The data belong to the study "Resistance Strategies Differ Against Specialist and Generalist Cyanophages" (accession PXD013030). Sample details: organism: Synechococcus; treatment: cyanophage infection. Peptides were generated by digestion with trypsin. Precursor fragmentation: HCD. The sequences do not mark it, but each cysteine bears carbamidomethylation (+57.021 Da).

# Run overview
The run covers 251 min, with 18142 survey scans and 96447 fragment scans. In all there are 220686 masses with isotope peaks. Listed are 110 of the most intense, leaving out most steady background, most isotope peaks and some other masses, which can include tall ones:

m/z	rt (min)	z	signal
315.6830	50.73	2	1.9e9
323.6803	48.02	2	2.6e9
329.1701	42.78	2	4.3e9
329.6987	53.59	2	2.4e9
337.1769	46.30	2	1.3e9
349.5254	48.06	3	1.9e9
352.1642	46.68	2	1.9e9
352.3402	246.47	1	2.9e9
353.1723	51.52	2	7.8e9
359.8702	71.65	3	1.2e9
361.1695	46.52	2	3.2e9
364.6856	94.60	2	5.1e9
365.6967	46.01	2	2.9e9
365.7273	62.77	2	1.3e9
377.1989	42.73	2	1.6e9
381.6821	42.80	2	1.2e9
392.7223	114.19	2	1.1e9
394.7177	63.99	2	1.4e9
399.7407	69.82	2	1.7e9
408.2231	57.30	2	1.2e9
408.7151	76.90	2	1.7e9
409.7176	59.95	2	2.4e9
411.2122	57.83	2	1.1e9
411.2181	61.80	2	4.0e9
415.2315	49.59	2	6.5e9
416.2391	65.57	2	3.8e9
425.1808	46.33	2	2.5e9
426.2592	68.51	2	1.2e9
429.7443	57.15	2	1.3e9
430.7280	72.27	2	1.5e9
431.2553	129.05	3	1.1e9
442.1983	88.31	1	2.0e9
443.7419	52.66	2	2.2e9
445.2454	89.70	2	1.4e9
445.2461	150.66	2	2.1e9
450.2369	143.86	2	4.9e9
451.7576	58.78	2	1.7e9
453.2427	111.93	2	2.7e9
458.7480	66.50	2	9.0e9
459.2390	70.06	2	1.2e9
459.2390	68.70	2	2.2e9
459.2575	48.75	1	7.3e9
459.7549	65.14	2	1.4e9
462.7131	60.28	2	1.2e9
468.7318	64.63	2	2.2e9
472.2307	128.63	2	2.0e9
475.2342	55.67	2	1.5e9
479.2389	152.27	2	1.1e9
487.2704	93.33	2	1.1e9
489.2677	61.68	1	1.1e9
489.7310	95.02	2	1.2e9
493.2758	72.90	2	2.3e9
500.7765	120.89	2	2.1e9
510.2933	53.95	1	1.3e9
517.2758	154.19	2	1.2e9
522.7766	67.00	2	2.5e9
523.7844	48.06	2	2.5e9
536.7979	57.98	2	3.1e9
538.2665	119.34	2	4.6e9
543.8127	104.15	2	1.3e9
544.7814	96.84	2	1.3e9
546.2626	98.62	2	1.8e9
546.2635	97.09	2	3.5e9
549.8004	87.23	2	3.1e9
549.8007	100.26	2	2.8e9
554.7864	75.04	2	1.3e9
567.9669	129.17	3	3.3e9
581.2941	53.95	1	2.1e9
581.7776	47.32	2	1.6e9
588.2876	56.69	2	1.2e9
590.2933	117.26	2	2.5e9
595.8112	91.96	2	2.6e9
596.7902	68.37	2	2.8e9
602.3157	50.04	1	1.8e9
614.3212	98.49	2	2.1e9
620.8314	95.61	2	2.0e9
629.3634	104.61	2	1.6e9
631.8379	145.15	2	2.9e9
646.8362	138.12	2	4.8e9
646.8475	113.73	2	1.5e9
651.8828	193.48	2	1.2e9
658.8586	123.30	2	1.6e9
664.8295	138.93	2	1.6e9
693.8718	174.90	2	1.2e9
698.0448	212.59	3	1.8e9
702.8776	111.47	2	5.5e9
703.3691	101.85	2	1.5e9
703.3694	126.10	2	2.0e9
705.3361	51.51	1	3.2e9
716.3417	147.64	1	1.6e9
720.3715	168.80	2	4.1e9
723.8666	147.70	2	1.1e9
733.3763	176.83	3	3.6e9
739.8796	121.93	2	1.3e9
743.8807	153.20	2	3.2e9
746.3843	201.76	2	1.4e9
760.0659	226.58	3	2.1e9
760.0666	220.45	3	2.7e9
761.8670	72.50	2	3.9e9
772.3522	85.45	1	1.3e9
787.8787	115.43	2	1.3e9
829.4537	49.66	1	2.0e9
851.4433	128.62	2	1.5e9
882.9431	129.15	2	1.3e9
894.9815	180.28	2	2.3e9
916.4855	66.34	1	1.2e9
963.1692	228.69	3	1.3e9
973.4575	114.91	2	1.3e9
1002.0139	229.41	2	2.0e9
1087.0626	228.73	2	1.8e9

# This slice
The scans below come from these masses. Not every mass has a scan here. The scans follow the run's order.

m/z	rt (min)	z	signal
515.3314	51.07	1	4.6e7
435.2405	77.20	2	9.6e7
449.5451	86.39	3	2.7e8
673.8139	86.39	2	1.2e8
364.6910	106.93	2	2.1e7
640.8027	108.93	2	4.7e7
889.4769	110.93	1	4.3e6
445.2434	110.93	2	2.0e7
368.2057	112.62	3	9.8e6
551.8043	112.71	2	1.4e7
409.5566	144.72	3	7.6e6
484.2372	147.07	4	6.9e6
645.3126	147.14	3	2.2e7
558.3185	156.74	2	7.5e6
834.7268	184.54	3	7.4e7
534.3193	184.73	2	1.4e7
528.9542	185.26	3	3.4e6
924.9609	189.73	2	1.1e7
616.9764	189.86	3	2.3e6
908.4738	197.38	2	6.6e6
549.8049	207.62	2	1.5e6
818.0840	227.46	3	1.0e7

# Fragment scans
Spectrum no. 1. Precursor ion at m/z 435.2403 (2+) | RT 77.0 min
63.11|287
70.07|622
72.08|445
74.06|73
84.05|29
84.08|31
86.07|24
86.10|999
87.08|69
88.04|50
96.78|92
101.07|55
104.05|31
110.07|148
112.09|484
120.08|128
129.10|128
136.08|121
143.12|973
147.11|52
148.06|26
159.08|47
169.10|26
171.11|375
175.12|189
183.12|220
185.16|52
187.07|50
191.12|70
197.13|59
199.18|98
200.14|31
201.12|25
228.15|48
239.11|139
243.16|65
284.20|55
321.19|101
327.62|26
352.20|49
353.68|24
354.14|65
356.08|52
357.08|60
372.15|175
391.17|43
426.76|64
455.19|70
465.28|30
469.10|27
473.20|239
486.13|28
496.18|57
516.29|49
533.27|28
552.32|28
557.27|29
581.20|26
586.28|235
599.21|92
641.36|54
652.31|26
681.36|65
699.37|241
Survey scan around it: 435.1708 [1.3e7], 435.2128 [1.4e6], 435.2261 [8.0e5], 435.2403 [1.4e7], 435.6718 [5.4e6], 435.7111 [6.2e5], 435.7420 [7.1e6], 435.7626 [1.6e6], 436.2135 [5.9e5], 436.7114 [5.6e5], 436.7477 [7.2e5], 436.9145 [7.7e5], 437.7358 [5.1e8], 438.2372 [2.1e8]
Assignments:
mz,ion
86.10,imm L/I
143.12,a2
72.08,imm V
171.11,b2
699.37,y6
473.20,y4
586.28,y5
372.15,y3
110.07,imm H
239.11,internal TH
74.06,imm T
455.19,y4-H2O
354.14,y3-H2O
681.36,y6-H2O
284.20,b3
352.20,internal LTH
465.28,internal ILTH
84.05,imm E-H2O
148.06,y1
Top candidate: AVILTHSE
Assignment confidence: 80%
Other possibilities: AVIITHSE, 15%

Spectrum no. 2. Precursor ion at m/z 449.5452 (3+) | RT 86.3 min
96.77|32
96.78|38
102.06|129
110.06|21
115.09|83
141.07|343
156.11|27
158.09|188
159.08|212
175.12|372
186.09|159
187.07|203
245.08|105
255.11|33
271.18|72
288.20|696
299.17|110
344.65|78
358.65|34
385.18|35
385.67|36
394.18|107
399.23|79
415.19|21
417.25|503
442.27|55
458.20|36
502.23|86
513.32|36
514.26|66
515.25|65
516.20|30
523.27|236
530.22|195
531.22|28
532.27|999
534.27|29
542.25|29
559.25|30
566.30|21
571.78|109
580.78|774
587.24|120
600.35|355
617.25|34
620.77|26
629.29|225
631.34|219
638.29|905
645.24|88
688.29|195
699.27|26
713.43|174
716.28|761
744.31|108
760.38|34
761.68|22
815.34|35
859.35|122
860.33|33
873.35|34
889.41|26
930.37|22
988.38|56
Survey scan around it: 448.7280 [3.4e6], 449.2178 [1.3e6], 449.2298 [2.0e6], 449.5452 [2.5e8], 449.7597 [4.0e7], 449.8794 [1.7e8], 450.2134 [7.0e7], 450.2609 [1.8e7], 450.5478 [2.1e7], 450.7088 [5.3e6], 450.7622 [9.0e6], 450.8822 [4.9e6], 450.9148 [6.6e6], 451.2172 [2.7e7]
Assignments:
mz,ion
532.27,y4
638.29,y10++
580.78,y9++
716.28,b6
288.20,y2
417.25,y3
175.12,y1
523.27,y8++
629.29,y10-H2O++
631.34,y5
159.08,a2
187.07,b2
530.22,internal DREE
688.29,a6
158.09,y1-NH3
102.06,imm E
587.24,b5
571.78,y9-H2O++
245.08,internal DQ[+0.9840]
399.23,y3-H2O
271.18,y2-NH3
514.26,y4-H2O
515.25,y4-NH3
458.20,b4
760.38,y6
358.65,b6++
516.20,internal DDRE
559.25,a5
930.37,b8
415.19,internal REE
Top candidate: ADDREEVDQ[+0.9840]LR
Assignment confidence: 99%

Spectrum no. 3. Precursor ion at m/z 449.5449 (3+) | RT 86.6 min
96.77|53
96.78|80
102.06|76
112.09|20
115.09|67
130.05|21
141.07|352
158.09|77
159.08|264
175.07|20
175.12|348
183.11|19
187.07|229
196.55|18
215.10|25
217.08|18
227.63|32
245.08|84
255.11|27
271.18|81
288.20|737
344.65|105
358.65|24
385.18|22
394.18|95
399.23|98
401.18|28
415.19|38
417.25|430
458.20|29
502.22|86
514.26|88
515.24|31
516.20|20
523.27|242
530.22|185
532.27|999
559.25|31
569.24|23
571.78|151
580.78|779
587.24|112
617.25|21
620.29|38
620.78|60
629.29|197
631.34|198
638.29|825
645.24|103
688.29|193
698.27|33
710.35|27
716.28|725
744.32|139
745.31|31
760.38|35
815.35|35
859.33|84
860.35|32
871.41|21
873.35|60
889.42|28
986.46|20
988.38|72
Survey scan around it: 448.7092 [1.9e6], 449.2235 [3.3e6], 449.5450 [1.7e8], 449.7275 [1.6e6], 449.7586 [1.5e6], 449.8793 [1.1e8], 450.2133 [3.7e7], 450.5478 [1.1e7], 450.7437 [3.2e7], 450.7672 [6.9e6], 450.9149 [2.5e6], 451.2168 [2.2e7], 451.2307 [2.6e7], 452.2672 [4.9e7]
Same precursor as scan 2 and at about the same time. The peaks in common include scan 2's y2, y3, y4, y5, y6, y8++, y9++ and y10++.
Assignments:
mz,ion
532.27,y4
638.29,y10++
580.78,y9++
288.20,y2
716.28,b6
417.25,y3
175.12,y1
159.08,a2
523.27,y8++
187.07,b2
631.34,y5
629.29,y10-H2O++
688.29,a6
530.22,b9++
571.78,y9-H2O++
587.24,b5
399.23,y3-H2O
514.26,y4-H2O
245.08,internal DQ[+0.9840]
271.18,y2-NH3
158.09,y1-NH3
102.06,imm E
415.19,internal REE
760.38,y6
815.35,b7
698.27,b6-H2O
559.25,a5
515.24,y4-NH3
458.20,b4
401.18,internal DRE
889.42,y7
215.10,internal VD
358.65,b6++
569.24,b5-H2O
871.41,y7-H2O
112.09,imm R-NH3
516.20,internal DDRE
217.08,internal DQ[+0.9840]-CO
Top candidate: ADDREEVDQ[+0.9840]LR
Assignment confidence: 99%

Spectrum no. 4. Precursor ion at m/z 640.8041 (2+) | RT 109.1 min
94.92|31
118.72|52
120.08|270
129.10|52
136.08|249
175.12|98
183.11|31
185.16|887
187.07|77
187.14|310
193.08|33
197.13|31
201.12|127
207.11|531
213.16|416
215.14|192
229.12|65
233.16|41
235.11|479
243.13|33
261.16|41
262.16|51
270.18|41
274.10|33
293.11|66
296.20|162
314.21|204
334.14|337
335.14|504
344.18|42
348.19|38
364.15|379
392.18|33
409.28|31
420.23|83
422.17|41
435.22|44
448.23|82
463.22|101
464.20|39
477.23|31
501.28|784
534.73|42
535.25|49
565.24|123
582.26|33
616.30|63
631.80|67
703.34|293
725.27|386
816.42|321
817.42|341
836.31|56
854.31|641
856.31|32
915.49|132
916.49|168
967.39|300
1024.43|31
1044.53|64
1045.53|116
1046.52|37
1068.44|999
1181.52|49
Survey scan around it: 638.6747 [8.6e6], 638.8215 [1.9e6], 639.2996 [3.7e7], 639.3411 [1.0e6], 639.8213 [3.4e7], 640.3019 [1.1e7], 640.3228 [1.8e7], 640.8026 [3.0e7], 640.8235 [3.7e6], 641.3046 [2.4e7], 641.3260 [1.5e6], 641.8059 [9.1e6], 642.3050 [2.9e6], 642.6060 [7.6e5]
Assignments:
mz,ion
1068.44,y8
185.16,a2
854.31,y6
213.16,b2
725.27,y5
187.14,internal IT-CO
967.39,y7
314.21,b3
215.14,internal IT
296.20,b3-H2O
565.24,y4
175.12,y1
631.80,p-H2O++
836.31,y6-H2O
1181.52,y9
344.18,internal TLE
534.73,y8++
243.13,internal LE
582.26,y9-H2O++
409.28,b4-H2O
197.13,internal IT-H2O
Top candidate: VITLECTECR
Assignment confidence: 99%

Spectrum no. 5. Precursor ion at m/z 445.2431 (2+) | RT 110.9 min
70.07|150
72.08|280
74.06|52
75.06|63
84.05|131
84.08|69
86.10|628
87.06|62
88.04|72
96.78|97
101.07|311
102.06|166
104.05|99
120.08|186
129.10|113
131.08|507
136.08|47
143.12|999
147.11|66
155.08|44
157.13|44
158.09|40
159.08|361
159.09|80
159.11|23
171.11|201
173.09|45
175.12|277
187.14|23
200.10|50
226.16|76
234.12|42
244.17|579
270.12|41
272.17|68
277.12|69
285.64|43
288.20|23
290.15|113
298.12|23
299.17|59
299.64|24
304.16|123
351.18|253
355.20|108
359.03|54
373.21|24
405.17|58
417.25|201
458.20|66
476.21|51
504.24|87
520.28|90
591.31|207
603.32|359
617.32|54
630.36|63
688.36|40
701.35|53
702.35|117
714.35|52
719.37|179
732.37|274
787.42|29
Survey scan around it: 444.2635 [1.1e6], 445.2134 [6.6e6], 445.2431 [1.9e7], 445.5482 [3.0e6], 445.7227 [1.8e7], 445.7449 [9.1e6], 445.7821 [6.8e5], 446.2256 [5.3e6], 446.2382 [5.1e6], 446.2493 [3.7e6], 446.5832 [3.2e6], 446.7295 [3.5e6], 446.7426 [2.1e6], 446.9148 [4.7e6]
Assignments:
mz,ion
143.12,a2
86.10,imm L/I
244.17,y2
101.07,imm Q
351.18,y6-H2O++
591.31,y5
171.11,b2
120.08,imm F
719.37,y6
102.06,imm E
70.07,imm P
84.05,imm E-H2O
702.35,y6-NH3
129.10,y1-H2O
355.20,y3-H2O
520.28,y4
226.16,y2-H2O
277.12,internal FE
84.08,imm K-NH3
147.11,y1
299.17,b3
701.35,y6-H2O
476.21,internal QAFE
200.10,internal QA
373.21,y3
Top candidate: GIQAFEPK
Assignment confidence: 99%

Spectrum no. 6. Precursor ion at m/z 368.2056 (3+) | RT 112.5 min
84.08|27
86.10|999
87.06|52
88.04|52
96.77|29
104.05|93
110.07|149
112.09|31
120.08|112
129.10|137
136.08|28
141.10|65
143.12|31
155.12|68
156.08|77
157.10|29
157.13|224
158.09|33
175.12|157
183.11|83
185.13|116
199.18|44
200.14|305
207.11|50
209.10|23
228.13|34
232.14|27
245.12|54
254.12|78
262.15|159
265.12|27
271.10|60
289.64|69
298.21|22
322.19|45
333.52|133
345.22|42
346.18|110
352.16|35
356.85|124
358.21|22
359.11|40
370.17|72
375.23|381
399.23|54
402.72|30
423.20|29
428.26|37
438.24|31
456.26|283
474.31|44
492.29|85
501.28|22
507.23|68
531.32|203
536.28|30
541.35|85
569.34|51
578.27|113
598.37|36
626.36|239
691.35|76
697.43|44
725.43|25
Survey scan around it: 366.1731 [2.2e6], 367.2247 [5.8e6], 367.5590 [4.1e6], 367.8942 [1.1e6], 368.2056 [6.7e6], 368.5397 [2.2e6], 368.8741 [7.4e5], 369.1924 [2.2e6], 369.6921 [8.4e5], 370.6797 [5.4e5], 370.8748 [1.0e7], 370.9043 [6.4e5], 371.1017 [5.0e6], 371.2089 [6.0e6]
Assignments:
mz,ion
86.10,imm L/I
200.14,a2
110.07,imm H
578.27,y5
346.18,y6++
254.12,y4++
156.08,y1
691.35,y6
370.17,y3
289.64,y5++
507.23,y4
271.10,y2
88.04,imm D
87.06,a1
322.19,internal IAH
352.16,y3-H2O
228.13,b2
438.24,y8++
402.72,y7++
423.20,internal AHVD
298.21,internal IAI
Top candidate: NIAIIAHVDH
Assignment confidence: 99%

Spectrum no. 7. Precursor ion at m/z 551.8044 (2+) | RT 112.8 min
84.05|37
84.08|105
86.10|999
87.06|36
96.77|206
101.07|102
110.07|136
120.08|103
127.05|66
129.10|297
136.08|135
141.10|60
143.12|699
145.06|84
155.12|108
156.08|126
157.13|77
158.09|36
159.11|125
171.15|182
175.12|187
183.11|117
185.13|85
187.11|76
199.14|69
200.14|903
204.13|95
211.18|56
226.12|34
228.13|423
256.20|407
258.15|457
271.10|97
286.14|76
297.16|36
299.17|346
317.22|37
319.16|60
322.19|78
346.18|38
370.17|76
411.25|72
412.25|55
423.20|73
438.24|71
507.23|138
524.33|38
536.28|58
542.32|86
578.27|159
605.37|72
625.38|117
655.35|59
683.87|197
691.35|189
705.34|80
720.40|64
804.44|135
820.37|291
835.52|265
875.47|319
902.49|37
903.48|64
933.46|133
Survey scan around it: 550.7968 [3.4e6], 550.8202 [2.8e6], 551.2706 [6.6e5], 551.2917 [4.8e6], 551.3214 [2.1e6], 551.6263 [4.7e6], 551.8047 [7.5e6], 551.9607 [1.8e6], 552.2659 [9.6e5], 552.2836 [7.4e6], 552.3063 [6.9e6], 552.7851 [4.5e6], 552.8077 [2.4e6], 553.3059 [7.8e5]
The same neutral mass as scan 6, at another charge and at about the same time. Recurring here: scan 6's y1, y2, y3, y4, y5, y6, y6++ and y8++.
Assignments:
mz,ion
86.10,imm L/I
200.14,a2
228.13,b2
299.17,b3
875.47,y8
691.35,y6
578.27,y5
507.23,y4
110.07,imm H
804.44,y7
156.08,y1
271.10,y2
185.13,internal IA
322.19,internal IAH
157.13,internal IA-CO
370.17,y3
423.20,internal AHVD
438.24,y8++
412.25,b4
346.18,y6++
87.06,a1
Top candidate: NIAIIAHVDH
Assignment confidence: 99%

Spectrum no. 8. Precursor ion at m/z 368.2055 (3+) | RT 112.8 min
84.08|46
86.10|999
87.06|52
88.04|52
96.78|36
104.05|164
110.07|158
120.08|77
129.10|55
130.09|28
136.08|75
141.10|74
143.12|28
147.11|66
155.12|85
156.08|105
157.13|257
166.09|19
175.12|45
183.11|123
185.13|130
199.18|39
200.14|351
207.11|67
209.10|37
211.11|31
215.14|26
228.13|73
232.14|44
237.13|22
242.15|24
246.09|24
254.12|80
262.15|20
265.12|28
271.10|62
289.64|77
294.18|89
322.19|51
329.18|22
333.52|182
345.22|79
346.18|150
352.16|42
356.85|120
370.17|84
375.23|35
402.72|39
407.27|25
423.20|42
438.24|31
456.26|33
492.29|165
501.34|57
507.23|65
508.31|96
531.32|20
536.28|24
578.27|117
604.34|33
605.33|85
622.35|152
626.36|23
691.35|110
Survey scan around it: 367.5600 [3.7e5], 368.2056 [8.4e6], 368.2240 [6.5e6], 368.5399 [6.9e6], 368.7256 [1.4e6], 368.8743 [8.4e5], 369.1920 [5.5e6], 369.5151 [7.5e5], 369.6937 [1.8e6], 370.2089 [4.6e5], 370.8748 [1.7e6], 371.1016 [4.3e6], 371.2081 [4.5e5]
Same precursor as scan 6 and at about the same time. The peaks in common include scan 6's y4, y4++, y5, y5++, y6, y6++, y7++ and y8++.
Assignments:
mz,ion
86.10,imm L/I
200.14,a2
157.13,internal IA-CO
110.07,imm H
346.18,y6++
185.13,internal IA
578.27,y5
691.35,y6
156.08,y1
508.31,b5-NH3
370.17,y3
254.12,y4++
289.64,y5++
228.13,b2
507.23,y4
271.10,y2
87.06,a1
88.04,imm D
322.19,internal IAH
352.16,y3-H2O
423.20,internal AHVD
402.72,y7++
209.10,internal AH
211.11,b2-NH3
438.24,y8++
Top candidate: NIAIIAHVDH
Assignment confidence: 99%

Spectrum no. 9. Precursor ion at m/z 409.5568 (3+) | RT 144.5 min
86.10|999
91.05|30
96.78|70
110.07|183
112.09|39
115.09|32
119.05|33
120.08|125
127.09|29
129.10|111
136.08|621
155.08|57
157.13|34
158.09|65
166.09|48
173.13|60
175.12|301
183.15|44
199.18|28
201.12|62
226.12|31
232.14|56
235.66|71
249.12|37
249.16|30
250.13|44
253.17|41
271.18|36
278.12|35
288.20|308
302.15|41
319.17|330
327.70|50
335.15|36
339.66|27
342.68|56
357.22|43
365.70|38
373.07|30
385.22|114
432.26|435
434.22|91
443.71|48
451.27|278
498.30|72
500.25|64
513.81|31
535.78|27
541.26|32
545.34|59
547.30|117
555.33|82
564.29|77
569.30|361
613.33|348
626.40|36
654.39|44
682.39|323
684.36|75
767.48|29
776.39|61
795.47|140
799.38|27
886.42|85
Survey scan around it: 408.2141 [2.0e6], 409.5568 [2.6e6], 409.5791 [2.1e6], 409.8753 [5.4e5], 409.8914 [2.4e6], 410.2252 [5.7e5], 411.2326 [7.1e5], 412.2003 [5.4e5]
Assignments:
mz,ion
86.10,imm L/I
136.08,imm Y
613.33,b5
288.20,y2
175.12,y1
451.27,y3
385.22,b3
498.30,b4
158.09,y1-NH3
500.25,internal RDLD
776.39,b6
357.22,a3
253.17,b2-NH3
112.09,imm R-NH3
271.18,y2-NH3
127.09,b2-NH3++
Top candidate: IRDLDYYLR
Assignment confidence: 85%
Other possibilities: LRDLDYYLR, 10%

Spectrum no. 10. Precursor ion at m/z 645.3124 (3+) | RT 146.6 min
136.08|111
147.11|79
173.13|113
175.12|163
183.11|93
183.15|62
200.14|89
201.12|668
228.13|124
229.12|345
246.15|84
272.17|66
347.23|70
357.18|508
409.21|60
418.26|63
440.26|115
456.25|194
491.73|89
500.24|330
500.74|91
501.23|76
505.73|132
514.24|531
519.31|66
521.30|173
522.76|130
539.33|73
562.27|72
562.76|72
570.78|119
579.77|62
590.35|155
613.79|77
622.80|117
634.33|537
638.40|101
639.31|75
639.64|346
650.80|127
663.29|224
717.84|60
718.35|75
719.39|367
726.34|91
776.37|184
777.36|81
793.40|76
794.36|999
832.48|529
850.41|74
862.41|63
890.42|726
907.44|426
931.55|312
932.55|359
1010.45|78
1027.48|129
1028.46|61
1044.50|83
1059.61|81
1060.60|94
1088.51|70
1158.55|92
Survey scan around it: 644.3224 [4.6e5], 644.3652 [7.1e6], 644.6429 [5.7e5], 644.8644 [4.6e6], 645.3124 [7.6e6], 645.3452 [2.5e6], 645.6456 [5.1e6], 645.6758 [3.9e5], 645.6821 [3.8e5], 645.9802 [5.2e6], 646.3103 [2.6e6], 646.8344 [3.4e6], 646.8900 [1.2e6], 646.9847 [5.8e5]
Assignments:
mz,ion
794.36,y6
890.42,b7
634.33,y5
514.24,b8++
907.44,y7
639.64,p-NH3+++
663.29,b5
776.37,b6
175.12,y1
505.73,b8-NH3++
522.76,y8++
1027.48,b8
650.80,b10++
228.13,internal IN
570.78,b9++
136.08,imm Y
1158.55,y9
200.14,internal IN-CO
1044.50,y8
1010.45,b8-NH3
639.31,p-H2O+++
562.27,b9-NH3++
579.77,y9++
Top candidate: RMPDYINHICPQFSR
Assignment confidence: 99%
Probable second peptide in the scan: DLQVIEATATVK (2+), giving y1 147.11, b2 229.12, y3 347.23, b3 357.18, b4 456.25, y6 590.35, y7 719.39, y8 832.48, y9 931.55, y10 1059.61

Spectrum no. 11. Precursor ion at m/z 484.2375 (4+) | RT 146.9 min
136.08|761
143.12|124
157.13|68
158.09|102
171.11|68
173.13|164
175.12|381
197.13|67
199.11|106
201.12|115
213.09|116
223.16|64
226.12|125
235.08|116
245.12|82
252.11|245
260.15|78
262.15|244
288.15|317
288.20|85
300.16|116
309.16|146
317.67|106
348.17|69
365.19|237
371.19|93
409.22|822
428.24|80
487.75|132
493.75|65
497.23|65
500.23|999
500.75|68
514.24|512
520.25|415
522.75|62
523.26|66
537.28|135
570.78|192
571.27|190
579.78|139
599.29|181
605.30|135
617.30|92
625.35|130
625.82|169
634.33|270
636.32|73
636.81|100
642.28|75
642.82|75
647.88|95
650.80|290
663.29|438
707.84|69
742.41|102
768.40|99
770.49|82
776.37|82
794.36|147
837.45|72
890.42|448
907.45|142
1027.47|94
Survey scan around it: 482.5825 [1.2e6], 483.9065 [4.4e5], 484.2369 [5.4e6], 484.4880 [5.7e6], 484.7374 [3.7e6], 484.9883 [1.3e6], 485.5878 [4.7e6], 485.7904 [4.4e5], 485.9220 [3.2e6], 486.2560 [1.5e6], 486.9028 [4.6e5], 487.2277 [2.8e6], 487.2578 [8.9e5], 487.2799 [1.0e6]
Same neutral mass as scan 10, at another charge and at about the same time. Shared peaks include that scan's b9++, b10++, y1, y5, y6, y7, y8++ and y9++.
Assignments:
mz,ion
500.23,b4
409.22,y3
136.08,imm Y
514.24,b8++
890.42,b7
663.29,b5
520.25,y4-NH3
175.12,y1
288.15,b2
650.80,b10++
634.33,y5
252.11,internal NH
262.15,y2
365.19,internal INH
570.78,b9++
794.36,y6
309.16,y5-NH3++
907.45,y7
579.78,y9++
537.28,y4
226.12,internal PQ
213.09,internal PD
317.67,y5++
158.09,y1-NH3
1027.47,b8
617.30,y5-NH3
776.37,b6
245.12,y2-NH3
260.15,a2
642.28,b10-NH3++
636.32,y10++
523.26,y8++ isotope
522.75,y8++
Top candidate: RMPDYINHICPQFSR
Assignment confidence: 99%

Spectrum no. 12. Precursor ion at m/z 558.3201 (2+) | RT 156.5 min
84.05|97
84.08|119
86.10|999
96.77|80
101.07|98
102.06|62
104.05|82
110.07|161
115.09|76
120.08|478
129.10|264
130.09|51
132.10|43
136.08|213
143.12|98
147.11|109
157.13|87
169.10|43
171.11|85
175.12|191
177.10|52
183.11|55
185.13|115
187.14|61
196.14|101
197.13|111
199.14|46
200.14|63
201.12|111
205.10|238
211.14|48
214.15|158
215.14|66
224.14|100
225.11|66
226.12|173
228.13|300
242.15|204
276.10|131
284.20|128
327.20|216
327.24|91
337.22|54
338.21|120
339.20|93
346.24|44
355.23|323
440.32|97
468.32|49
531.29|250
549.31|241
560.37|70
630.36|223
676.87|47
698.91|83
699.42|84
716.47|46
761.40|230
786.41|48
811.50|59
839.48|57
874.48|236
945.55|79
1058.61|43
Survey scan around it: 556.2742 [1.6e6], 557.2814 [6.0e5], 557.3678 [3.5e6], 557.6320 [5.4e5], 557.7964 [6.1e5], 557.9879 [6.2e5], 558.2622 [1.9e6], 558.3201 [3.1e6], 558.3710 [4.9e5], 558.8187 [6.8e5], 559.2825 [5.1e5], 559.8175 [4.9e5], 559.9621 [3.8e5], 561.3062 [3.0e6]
Assignments:
mz,ion
86.10,imm L/I
355.23,b3
228.13,internal GGI
531.29,y5
549.31,p-H2O++
874.48,y8
761.40,y7
630.36,y6
327.20,internal VGGI
242.15,b2
175.12,y1
214.15,a2
338.21,b3-NH3
224.14,b2-H2O
101.07,a1
143.12,internal GI-CO
84.05,imm E-H2O
327.24,a3
171.11,internal GI
104.05,imm M
102.06,imm E
337.22,b3-H2O
Top candidate: QLLMVGGIER
Assignment confidence: 65%
Other possibilities: QLLMVGGLER, 30%

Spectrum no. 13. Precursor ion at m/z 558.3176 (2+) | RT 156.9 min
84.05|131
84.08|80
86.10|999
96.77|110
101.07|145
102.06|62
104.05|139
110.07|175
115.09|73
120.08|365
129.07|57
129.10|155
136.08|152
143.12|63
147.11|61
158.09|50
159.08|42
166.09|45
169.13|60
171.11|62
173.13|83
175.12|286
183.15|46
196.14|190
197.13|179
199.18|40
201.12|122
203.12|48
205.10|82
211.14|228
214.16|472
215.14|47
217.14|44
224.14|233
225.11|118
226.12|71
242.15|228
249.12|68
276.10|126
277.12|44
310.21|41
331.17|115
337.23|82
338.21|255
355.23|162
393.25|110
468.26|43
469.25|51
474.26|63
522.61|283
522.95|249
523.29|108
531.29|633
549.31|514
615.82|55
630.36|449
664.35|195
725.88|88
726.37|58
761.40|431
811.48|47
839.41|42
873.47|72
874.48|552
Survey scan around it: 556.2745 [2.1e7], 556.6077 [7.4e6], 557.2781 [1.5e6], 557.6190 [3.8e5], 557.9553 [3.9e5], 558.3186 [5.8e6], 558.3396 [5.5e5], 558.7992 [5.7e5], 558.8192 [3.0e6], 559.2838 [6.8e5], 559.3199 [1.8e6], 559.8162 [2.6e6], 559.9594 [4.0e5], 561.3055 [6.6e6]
Assignments:
mz,ion
86.10,imm L/I
531.29,y5
874.48,y8
549.31,p-H2O++
214.16,a2
630.36,y6
761.40,y7
175.12,y1
338.21,b3-NH3
224.14,b2-H2O
242.15,b2
355.23,b3
101.07,a1
104.05,imm M
84.05,imm E-H2O
337.23,b3-H2O
474.26,y4
143.12,internal GI-CO
102.06,imm E
171.11,internal GI
469.25,b4-NH3
158.09,y1-NH3
468.26,b4-H2O
Top candidate: QLLMVGGIER
Assignment confidence: 70%
Other possibilities: QLLMVGGLER, 30%

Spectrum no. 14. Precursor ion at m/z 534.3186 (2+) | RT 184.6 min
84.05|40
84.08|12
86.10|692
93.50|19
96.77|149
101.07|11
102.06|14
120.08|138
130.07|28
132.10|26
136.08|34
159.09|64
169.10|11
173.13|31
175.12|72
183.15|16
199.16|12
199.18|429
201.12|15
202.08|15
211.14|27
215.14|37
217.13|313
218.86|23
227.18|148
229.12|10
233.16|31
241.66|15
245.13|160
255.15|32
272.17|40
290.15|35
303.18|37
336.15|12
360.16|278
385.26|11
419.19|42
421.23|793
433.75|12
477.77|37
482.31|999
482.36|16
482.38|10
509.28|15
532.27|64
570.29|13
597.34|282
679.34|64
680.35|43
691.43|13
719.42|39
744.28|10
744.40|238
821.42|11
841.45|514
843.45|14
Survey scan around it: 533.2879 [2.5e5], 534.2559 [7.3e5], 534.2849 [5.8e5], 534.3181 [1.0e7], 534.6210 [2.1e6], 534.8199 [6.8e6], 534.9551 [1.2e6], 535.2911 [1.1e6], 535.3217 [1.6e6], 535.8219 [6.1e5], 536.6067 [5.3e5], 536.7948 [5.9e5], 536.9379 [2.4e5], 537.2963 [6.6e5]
Assignments:
mz,ion
482.31,y4
421.23,y7++
86.10,imm L/I
841.45,y7
199.18,a2
217.13,internal PF-CO
597.34,y5
360.16,internal PFD
744.40,y6
245.13,internal PF
227.18,b2
120.08,imm F
175.12,y1
272.17,y2
477.77,y8++
255.15,y2-NH3
211.14,internal LP
183.15,internal LP-CO
241.66,y4++
570.29,internal PFDPL
385.26,y3
Top candidate: ILPFDPLPR
Assignment confidence: 99%

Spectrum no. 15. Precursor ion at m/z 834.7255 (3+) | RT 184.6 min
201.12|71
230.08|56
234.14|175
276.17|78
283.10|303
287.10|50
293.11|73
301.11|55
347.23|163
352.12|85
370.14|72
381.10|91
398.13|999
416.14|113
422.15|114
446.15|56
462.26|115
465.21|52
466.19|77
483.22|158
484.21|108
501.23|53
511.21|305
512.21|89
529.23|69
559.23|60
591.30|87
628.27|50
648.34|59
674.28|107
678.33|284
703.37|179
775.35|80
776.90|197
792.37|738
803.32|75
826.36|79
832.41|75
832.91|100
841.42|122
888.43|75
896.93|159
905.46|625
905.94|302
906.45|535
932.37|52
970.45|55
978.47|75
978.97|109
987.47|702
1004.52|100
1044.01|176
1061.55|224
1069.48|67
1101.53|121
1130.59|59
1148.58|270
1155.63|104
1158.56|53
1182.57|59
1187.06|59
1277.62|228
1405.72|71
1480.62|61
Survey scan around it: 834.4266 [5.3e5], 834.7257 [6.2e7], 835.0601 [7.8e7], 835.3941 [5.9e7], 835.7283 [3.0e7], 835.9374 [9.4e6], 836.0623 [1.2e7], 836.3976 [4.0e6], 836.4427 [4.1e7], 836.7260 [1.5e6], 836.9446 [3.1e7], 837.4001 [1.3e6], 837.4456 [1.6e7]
Assignments: nothing assigned
Top candidate: none found

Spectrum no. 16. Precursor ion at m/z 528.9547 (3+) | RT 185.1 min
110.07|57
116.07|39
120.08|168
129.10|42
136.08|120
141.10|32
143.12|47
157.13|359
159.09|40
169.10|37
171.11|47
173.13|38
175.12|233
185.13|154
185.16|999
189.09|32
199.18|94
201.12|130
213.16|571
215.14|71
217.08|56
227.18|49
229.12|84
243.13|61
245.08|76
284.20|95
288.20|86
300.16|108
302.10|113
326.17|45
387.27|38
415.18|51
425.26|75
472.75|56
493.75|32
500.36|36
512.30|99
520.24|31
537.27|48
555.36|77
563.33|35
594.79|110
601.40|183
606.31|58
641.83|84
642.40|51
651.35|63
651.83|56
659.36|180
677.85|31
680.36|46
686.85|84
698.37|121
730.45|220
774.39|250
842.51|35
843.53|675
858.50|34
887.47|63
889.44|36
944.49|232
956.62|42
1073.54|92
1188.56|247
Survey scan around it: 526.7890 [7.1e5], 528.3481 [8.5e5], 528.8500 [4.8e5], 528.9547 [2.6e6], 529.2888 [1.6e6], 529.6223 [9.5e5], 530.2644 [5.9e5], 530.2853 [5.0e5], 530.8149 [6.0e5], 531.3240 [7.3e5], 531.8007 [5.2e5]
Assignments:
mz,ion
185.16,a2
213.16,b2
157.13,internal LA-CO
774.39,y6
1188.56,y10
175.12,y1
944.49,y8
659.36,y5
120.08,imm F
185.13,internal LA
201.12,internal ID-CO
698.37,b7
302.10,internal DEG
594.79,y10++
300.16,internal AID
512.30,y4
284.20,b3
288.20,y2
229.12,internal ID
686.85,y12++
245.08,internal DE
425.26,y3
887.47,y7
110.07,imm H
217.08,internal DE-CO
472.75,y8++
415.18,internal IDEG
537.27,y9++
171.11,internal GL
143.12,internal GL-CO
680.36,b7-H2O
677.85,y12-H2O++
Top candidate: VLAIDEGLDFSHLR
Assignment confidence: 50%
Other possibilities: VLALDEGLDFSHLR, 50%

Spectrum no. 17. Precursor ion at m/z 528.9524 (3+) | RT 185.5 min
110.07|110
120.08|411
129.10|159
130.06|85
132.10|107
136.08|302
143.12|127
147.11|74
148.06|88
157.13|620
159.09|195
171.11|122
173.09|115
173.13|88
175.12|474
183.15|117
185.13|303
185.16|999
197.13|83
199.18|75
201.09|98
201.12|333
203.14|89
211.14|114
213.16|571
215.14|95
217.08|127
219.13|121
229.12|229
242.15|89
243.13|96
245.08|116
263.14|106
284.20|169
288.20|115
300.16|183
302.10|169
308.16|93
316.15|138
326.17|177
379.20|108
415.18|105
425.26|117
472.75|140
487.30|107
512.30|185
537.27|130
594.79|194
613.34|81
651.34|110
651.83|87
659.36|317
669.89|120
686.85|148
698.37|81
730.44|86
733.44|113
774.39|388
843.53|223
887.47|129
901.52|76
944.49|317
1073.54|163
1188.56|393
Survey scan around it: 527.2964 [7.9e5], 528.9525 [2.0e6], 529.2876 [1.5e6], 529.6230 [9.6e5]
Assignments:
mz,ion
185.16,a2
157.13,internal LA-CO
213.16,b2
175.12,y1
120.08,imm F
1188.56,y10
774.39,y6
201.12,internal ID-CO
659.36,y5
944.49,y8
185.13,internal LA
229.12,internal ID
594.79,y10++
300.16,internal AID
284.20,b3
302.10,internal DEG
686.85,y12++
472.75,y8++
537.27,y9++
887.47,y7
143.12,internal GL-CO
217.08,internal DE-CO
171.11,internal GL
425.26,y3
245.08,internal DE
288.20,y2
110.07,imm H
415.18,internal IDEG
698.37,b7
Top candidate: VLAIDEGLDFSHLR
Assignment confidence: 50%
Other possibilities: VLALDEGLDFSHLR, 50%

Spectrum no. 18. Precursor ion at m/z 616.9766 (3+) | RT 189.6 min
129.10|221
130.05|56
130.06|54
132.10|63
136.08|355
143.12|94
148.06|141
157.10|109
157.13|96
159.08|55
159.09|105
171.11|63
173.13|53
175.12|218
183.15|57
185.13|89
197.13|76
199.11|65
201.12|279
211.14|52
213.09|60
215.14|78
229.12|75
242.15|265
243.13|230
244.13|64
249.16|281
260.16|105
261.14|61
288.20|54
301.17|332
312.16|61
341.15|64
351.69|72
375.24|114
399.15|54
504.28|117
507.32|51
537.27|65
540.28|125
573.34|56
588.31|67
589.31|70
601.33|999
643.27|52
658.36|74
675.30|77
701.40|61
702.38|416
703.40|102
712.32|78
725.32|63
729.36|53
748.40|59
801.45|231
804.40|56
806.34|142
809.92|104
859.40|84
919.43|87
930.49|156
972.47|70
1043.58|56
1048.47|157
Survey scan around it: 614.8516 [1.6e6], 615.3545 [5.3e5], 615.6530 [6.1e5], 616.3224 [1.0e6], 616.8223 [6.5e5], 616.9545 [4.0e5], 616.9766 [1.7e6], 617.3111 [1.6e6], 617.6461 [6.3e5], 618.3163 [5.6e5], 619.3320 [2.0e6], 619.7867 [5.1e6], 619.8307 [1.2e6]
Assignments:
mz,ion
601.33,y5
702.38,y6
136.08,imm Y
301.17,y5++
249.16,a2
201.12,internal VT
801.45,y7
243.13,internal LE
175.12,y1
1048.47,b9
930.49,y8
806.34,b7
504.28,y4
375.24,y3
143.12,internal IG-CO
919.43,b8
215.14,internal LE-CO
675.30,b6
229.12,internal EV
351.69,y6++
199.11,internal TP
244.13,y4-NH3++
171.11,internal IG
213.09,internal PD
1043.58,y9
399.15,internal GPDE
288.20,y2
173.13,internal VT-CO
Top candidate: YIGPDEMLEVTPESIR
Assignment confidence: 99%

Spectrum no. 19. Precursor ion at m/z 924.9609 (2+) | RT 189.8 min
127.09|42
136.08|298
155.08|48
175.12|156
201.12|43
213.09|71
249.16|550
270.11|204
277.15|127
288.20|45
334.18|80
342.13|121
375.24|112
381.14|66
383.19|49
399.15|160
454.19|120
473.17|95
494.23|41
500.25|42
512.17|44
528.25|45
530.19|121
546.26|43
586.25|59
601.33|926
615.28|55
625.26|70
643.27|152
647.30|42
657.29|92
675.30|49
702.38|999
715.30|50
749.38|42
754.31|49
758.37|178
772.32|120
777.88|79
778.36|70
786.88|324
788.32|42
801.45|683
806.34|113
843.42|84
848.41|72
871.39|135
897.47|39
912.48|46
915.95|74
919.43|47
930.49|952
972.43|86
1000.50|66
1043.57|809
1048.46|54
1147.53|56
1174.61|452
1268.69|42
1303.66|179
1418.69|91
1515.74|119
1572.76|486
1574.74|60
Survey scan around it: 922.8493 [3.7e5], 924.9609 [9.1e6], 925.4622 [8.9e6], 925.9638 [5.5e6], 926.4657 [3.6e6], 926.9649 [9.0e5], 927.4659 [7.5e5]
Same neutral mass as scan 18, in a different charge state and at about the same time. Shared peaks include scan 18's y1, y2, y3, y5, y6, y7, y8 and y9.
Assignments:
mz,ion
702.38,y6
930.49,y8
601.33,y5
1043.57,y9
801.45,y7
249.16,a2
1572.76,y14
1174.61,y10
786.88,y14++
136.08,imm Y
270.11,internal GPD
1303.66,y11
758.37,y13++
399.15,internal GPDE
175.12,y1
277.15,b2
342.13,internal PDE
1515.74,y13
806.34,b7
375.24,y3
473.17,internal PDEM
657.29,b6-H2O
1418.69,y12
843.42,y15++
334.18,b3
777.88,y14-H2O++
915.95,p-H2O++
213.09,internal PD
586.25,internal PDEML
1147.53,b10
1048.46,b9
715.30,internal PDEMLE
675.30,b6
383.19,internal IGPD
155.08,internal GP
919.43,b8
912.48,y8-H2O
288.20,y2
528.25,b5-H2O
201.12,internal VT
546.26,b5
127.09,internal GP-CO
788.32,b7-H2O
647.30,a6
Top candidate: YIGPDEMLEVTPESIR
Assignment confidence: 99%

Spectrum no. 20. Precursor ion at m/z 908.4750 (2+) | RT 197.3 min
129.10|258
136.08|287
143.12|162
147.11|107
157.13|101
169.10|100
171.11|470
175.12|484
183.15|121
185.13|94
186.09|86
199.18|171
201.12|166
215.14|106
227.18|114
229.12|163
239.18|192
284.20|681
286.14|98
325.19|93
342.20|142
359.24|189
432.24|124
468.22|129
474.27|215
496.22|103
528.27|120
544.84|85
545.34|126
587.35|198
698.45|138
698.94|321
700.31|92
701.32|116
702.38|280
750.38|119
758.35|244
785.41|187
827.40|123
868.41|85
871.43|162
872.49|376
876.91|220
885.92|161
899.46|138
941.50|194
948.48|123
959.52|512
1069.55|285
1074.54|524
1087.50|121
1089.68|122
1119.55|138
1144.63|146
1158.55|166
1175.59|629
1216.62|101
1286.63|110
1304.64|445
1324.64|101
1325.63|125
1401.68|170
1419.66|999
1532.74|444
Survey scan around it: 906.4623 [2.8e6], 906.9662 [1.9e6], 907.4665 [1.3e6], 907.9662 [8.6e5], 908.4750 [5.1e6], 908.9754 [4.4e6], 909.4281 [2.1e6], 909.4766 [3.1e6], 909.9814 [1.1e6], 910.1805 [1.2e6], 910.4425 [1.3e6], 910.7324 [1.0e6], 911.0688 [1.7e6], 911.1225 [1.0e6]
Assignments:
mz,ion
1419.66,y13
284.20,b3
1175.59,y11
1074.54,y10
959.52,y9
175.12,y1
171.11,b2
1304.64,y12
1532.74,y14
872.49,y8
702.38,y6
474.27,y4
587.35,y5
359.24,y3
199.18,internal IL-CO
201.12,internal LD-CO
229.12,internal LD
143.12,a2
342.20,internal ILD
899.46,p-H2O++
701.32,y13-H2O++
227.18,internal IL
1286.63,y12-H2O
157.13,internal AI-CO
286.14,internal GLD
185.13,internal AI
Top candidate: VAILDETDSGLDIDALR
Assignment confidence: 99%

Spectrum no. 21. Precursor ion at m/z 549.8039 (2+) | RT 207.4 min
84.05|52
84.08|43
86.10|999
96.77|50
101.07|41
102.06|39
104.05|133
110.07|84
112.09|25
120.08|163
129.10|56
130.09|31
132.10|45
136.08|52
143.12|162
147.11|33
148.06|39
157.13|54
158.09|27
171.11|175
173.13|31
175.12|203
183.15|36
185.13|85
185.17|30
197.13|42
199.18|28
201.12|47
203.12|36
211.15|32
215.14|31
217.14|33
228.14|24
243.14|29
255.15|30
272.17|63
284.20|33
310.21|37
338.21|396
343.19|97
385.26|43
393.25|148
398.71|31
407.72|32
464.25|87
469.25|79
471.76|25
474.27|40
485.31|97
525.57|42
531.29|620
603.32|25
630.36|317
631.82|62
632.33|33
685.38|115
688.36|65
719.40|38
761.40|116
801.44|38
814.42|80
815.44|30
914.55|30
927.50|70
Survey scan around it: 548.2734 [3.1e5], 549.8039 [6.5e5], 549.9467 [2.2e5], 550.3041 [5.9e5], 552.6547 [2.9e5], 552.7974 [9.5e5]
Assignments:
mz,ion
86.10,imm L/I
531.29,y5
338.21,b3
630.36,y6
175.12,y1
171.11,internal GI
143.12,internal GI-CO
104.05,imm M
761.40,y7
469.25,b4
84.05,a1
197.13,a2
101.07,imm Q
474.27,y4
102.06,imm E
310.21,a3
215.14,internal IE-CO
243.14,internal IE
158.09,y1-NH3
112.09,imm R-NH3
228.14,internal GGI
Top candidate: [-17.0265]-QLLMVGGIER
Assignment confidence: 65%
Other possibilities: [-17.0265]-QLLMVGGLER, 30%

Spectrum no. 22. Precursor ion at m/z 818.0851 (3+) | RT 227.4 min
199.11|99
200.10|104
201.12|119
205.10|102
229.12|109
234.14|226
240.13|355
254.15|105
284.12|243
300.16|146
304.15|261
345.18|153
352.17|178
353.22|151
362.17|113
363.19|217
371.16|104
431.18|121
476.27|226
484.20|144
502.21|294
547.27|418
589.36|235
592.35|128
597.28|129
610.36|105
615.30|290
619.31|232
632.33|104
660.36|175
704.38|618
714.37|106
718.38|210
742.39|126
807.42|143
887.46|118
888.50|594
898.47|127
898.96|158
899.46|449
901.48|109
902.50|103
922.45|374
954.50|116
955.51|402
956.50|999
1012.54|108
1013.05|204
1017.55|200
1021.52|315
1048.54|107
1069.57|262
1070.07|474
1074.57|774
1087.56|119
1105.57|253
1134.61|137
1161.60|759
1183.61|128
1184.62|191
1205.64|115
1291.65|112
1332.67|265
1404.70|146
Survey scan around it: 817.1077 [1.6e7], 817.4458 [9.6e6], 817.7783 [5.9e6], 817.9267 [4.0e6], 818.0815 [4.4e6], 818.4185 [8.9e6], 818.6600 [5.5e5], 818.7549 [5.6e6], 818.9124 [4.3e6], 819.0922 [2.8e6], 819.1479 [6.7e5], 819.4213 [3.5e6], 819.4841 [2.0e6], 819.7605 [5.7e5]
Assignments: nothing assigned
Top candidate: none found

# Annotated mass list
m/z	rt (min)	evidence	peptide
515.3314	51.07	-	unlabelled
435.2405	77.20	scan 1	AVILTHSE (I or L uncertain)
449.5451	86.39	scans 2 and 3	ADDREEVDQ[+0.9840]LR
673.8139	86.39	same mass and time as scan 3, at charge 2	ADDREEVDQ[+0.9840]LR
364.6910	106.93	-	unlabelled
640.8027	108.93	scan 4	VITLECTECR
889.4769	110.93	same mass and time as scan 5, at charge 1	GIQAFEPK
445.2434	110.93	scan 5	GIQAFEPK
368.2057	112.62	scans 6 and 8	NIAIIAHVDH
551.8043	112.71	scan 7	NIAIIAHVDH
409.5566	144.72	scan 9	IRDLDYYLR
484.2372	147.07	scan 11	RMPDYINHICPQFSR
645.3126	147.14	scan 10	RMPDYINHICPQFSR
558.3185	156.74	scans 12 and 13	QLLMVGGIER (I or L uncertain)
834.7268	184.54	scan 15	unlabelled
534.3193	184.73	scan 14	ILPFDPLPR
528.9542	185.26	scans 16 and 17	VLAIDEGLDFSHLR (I or L uncertain)
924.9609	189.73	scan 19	YIGPDEMLEVTPESIR
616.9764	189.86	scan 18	YIGPDEMLEVTPESIR
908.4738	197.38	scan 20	VAILDETDSGLDIDALR
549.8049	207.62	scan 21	[-17.0265]-QLLMVGGIER (I or L uncertain)
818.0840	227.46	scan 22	unlabelled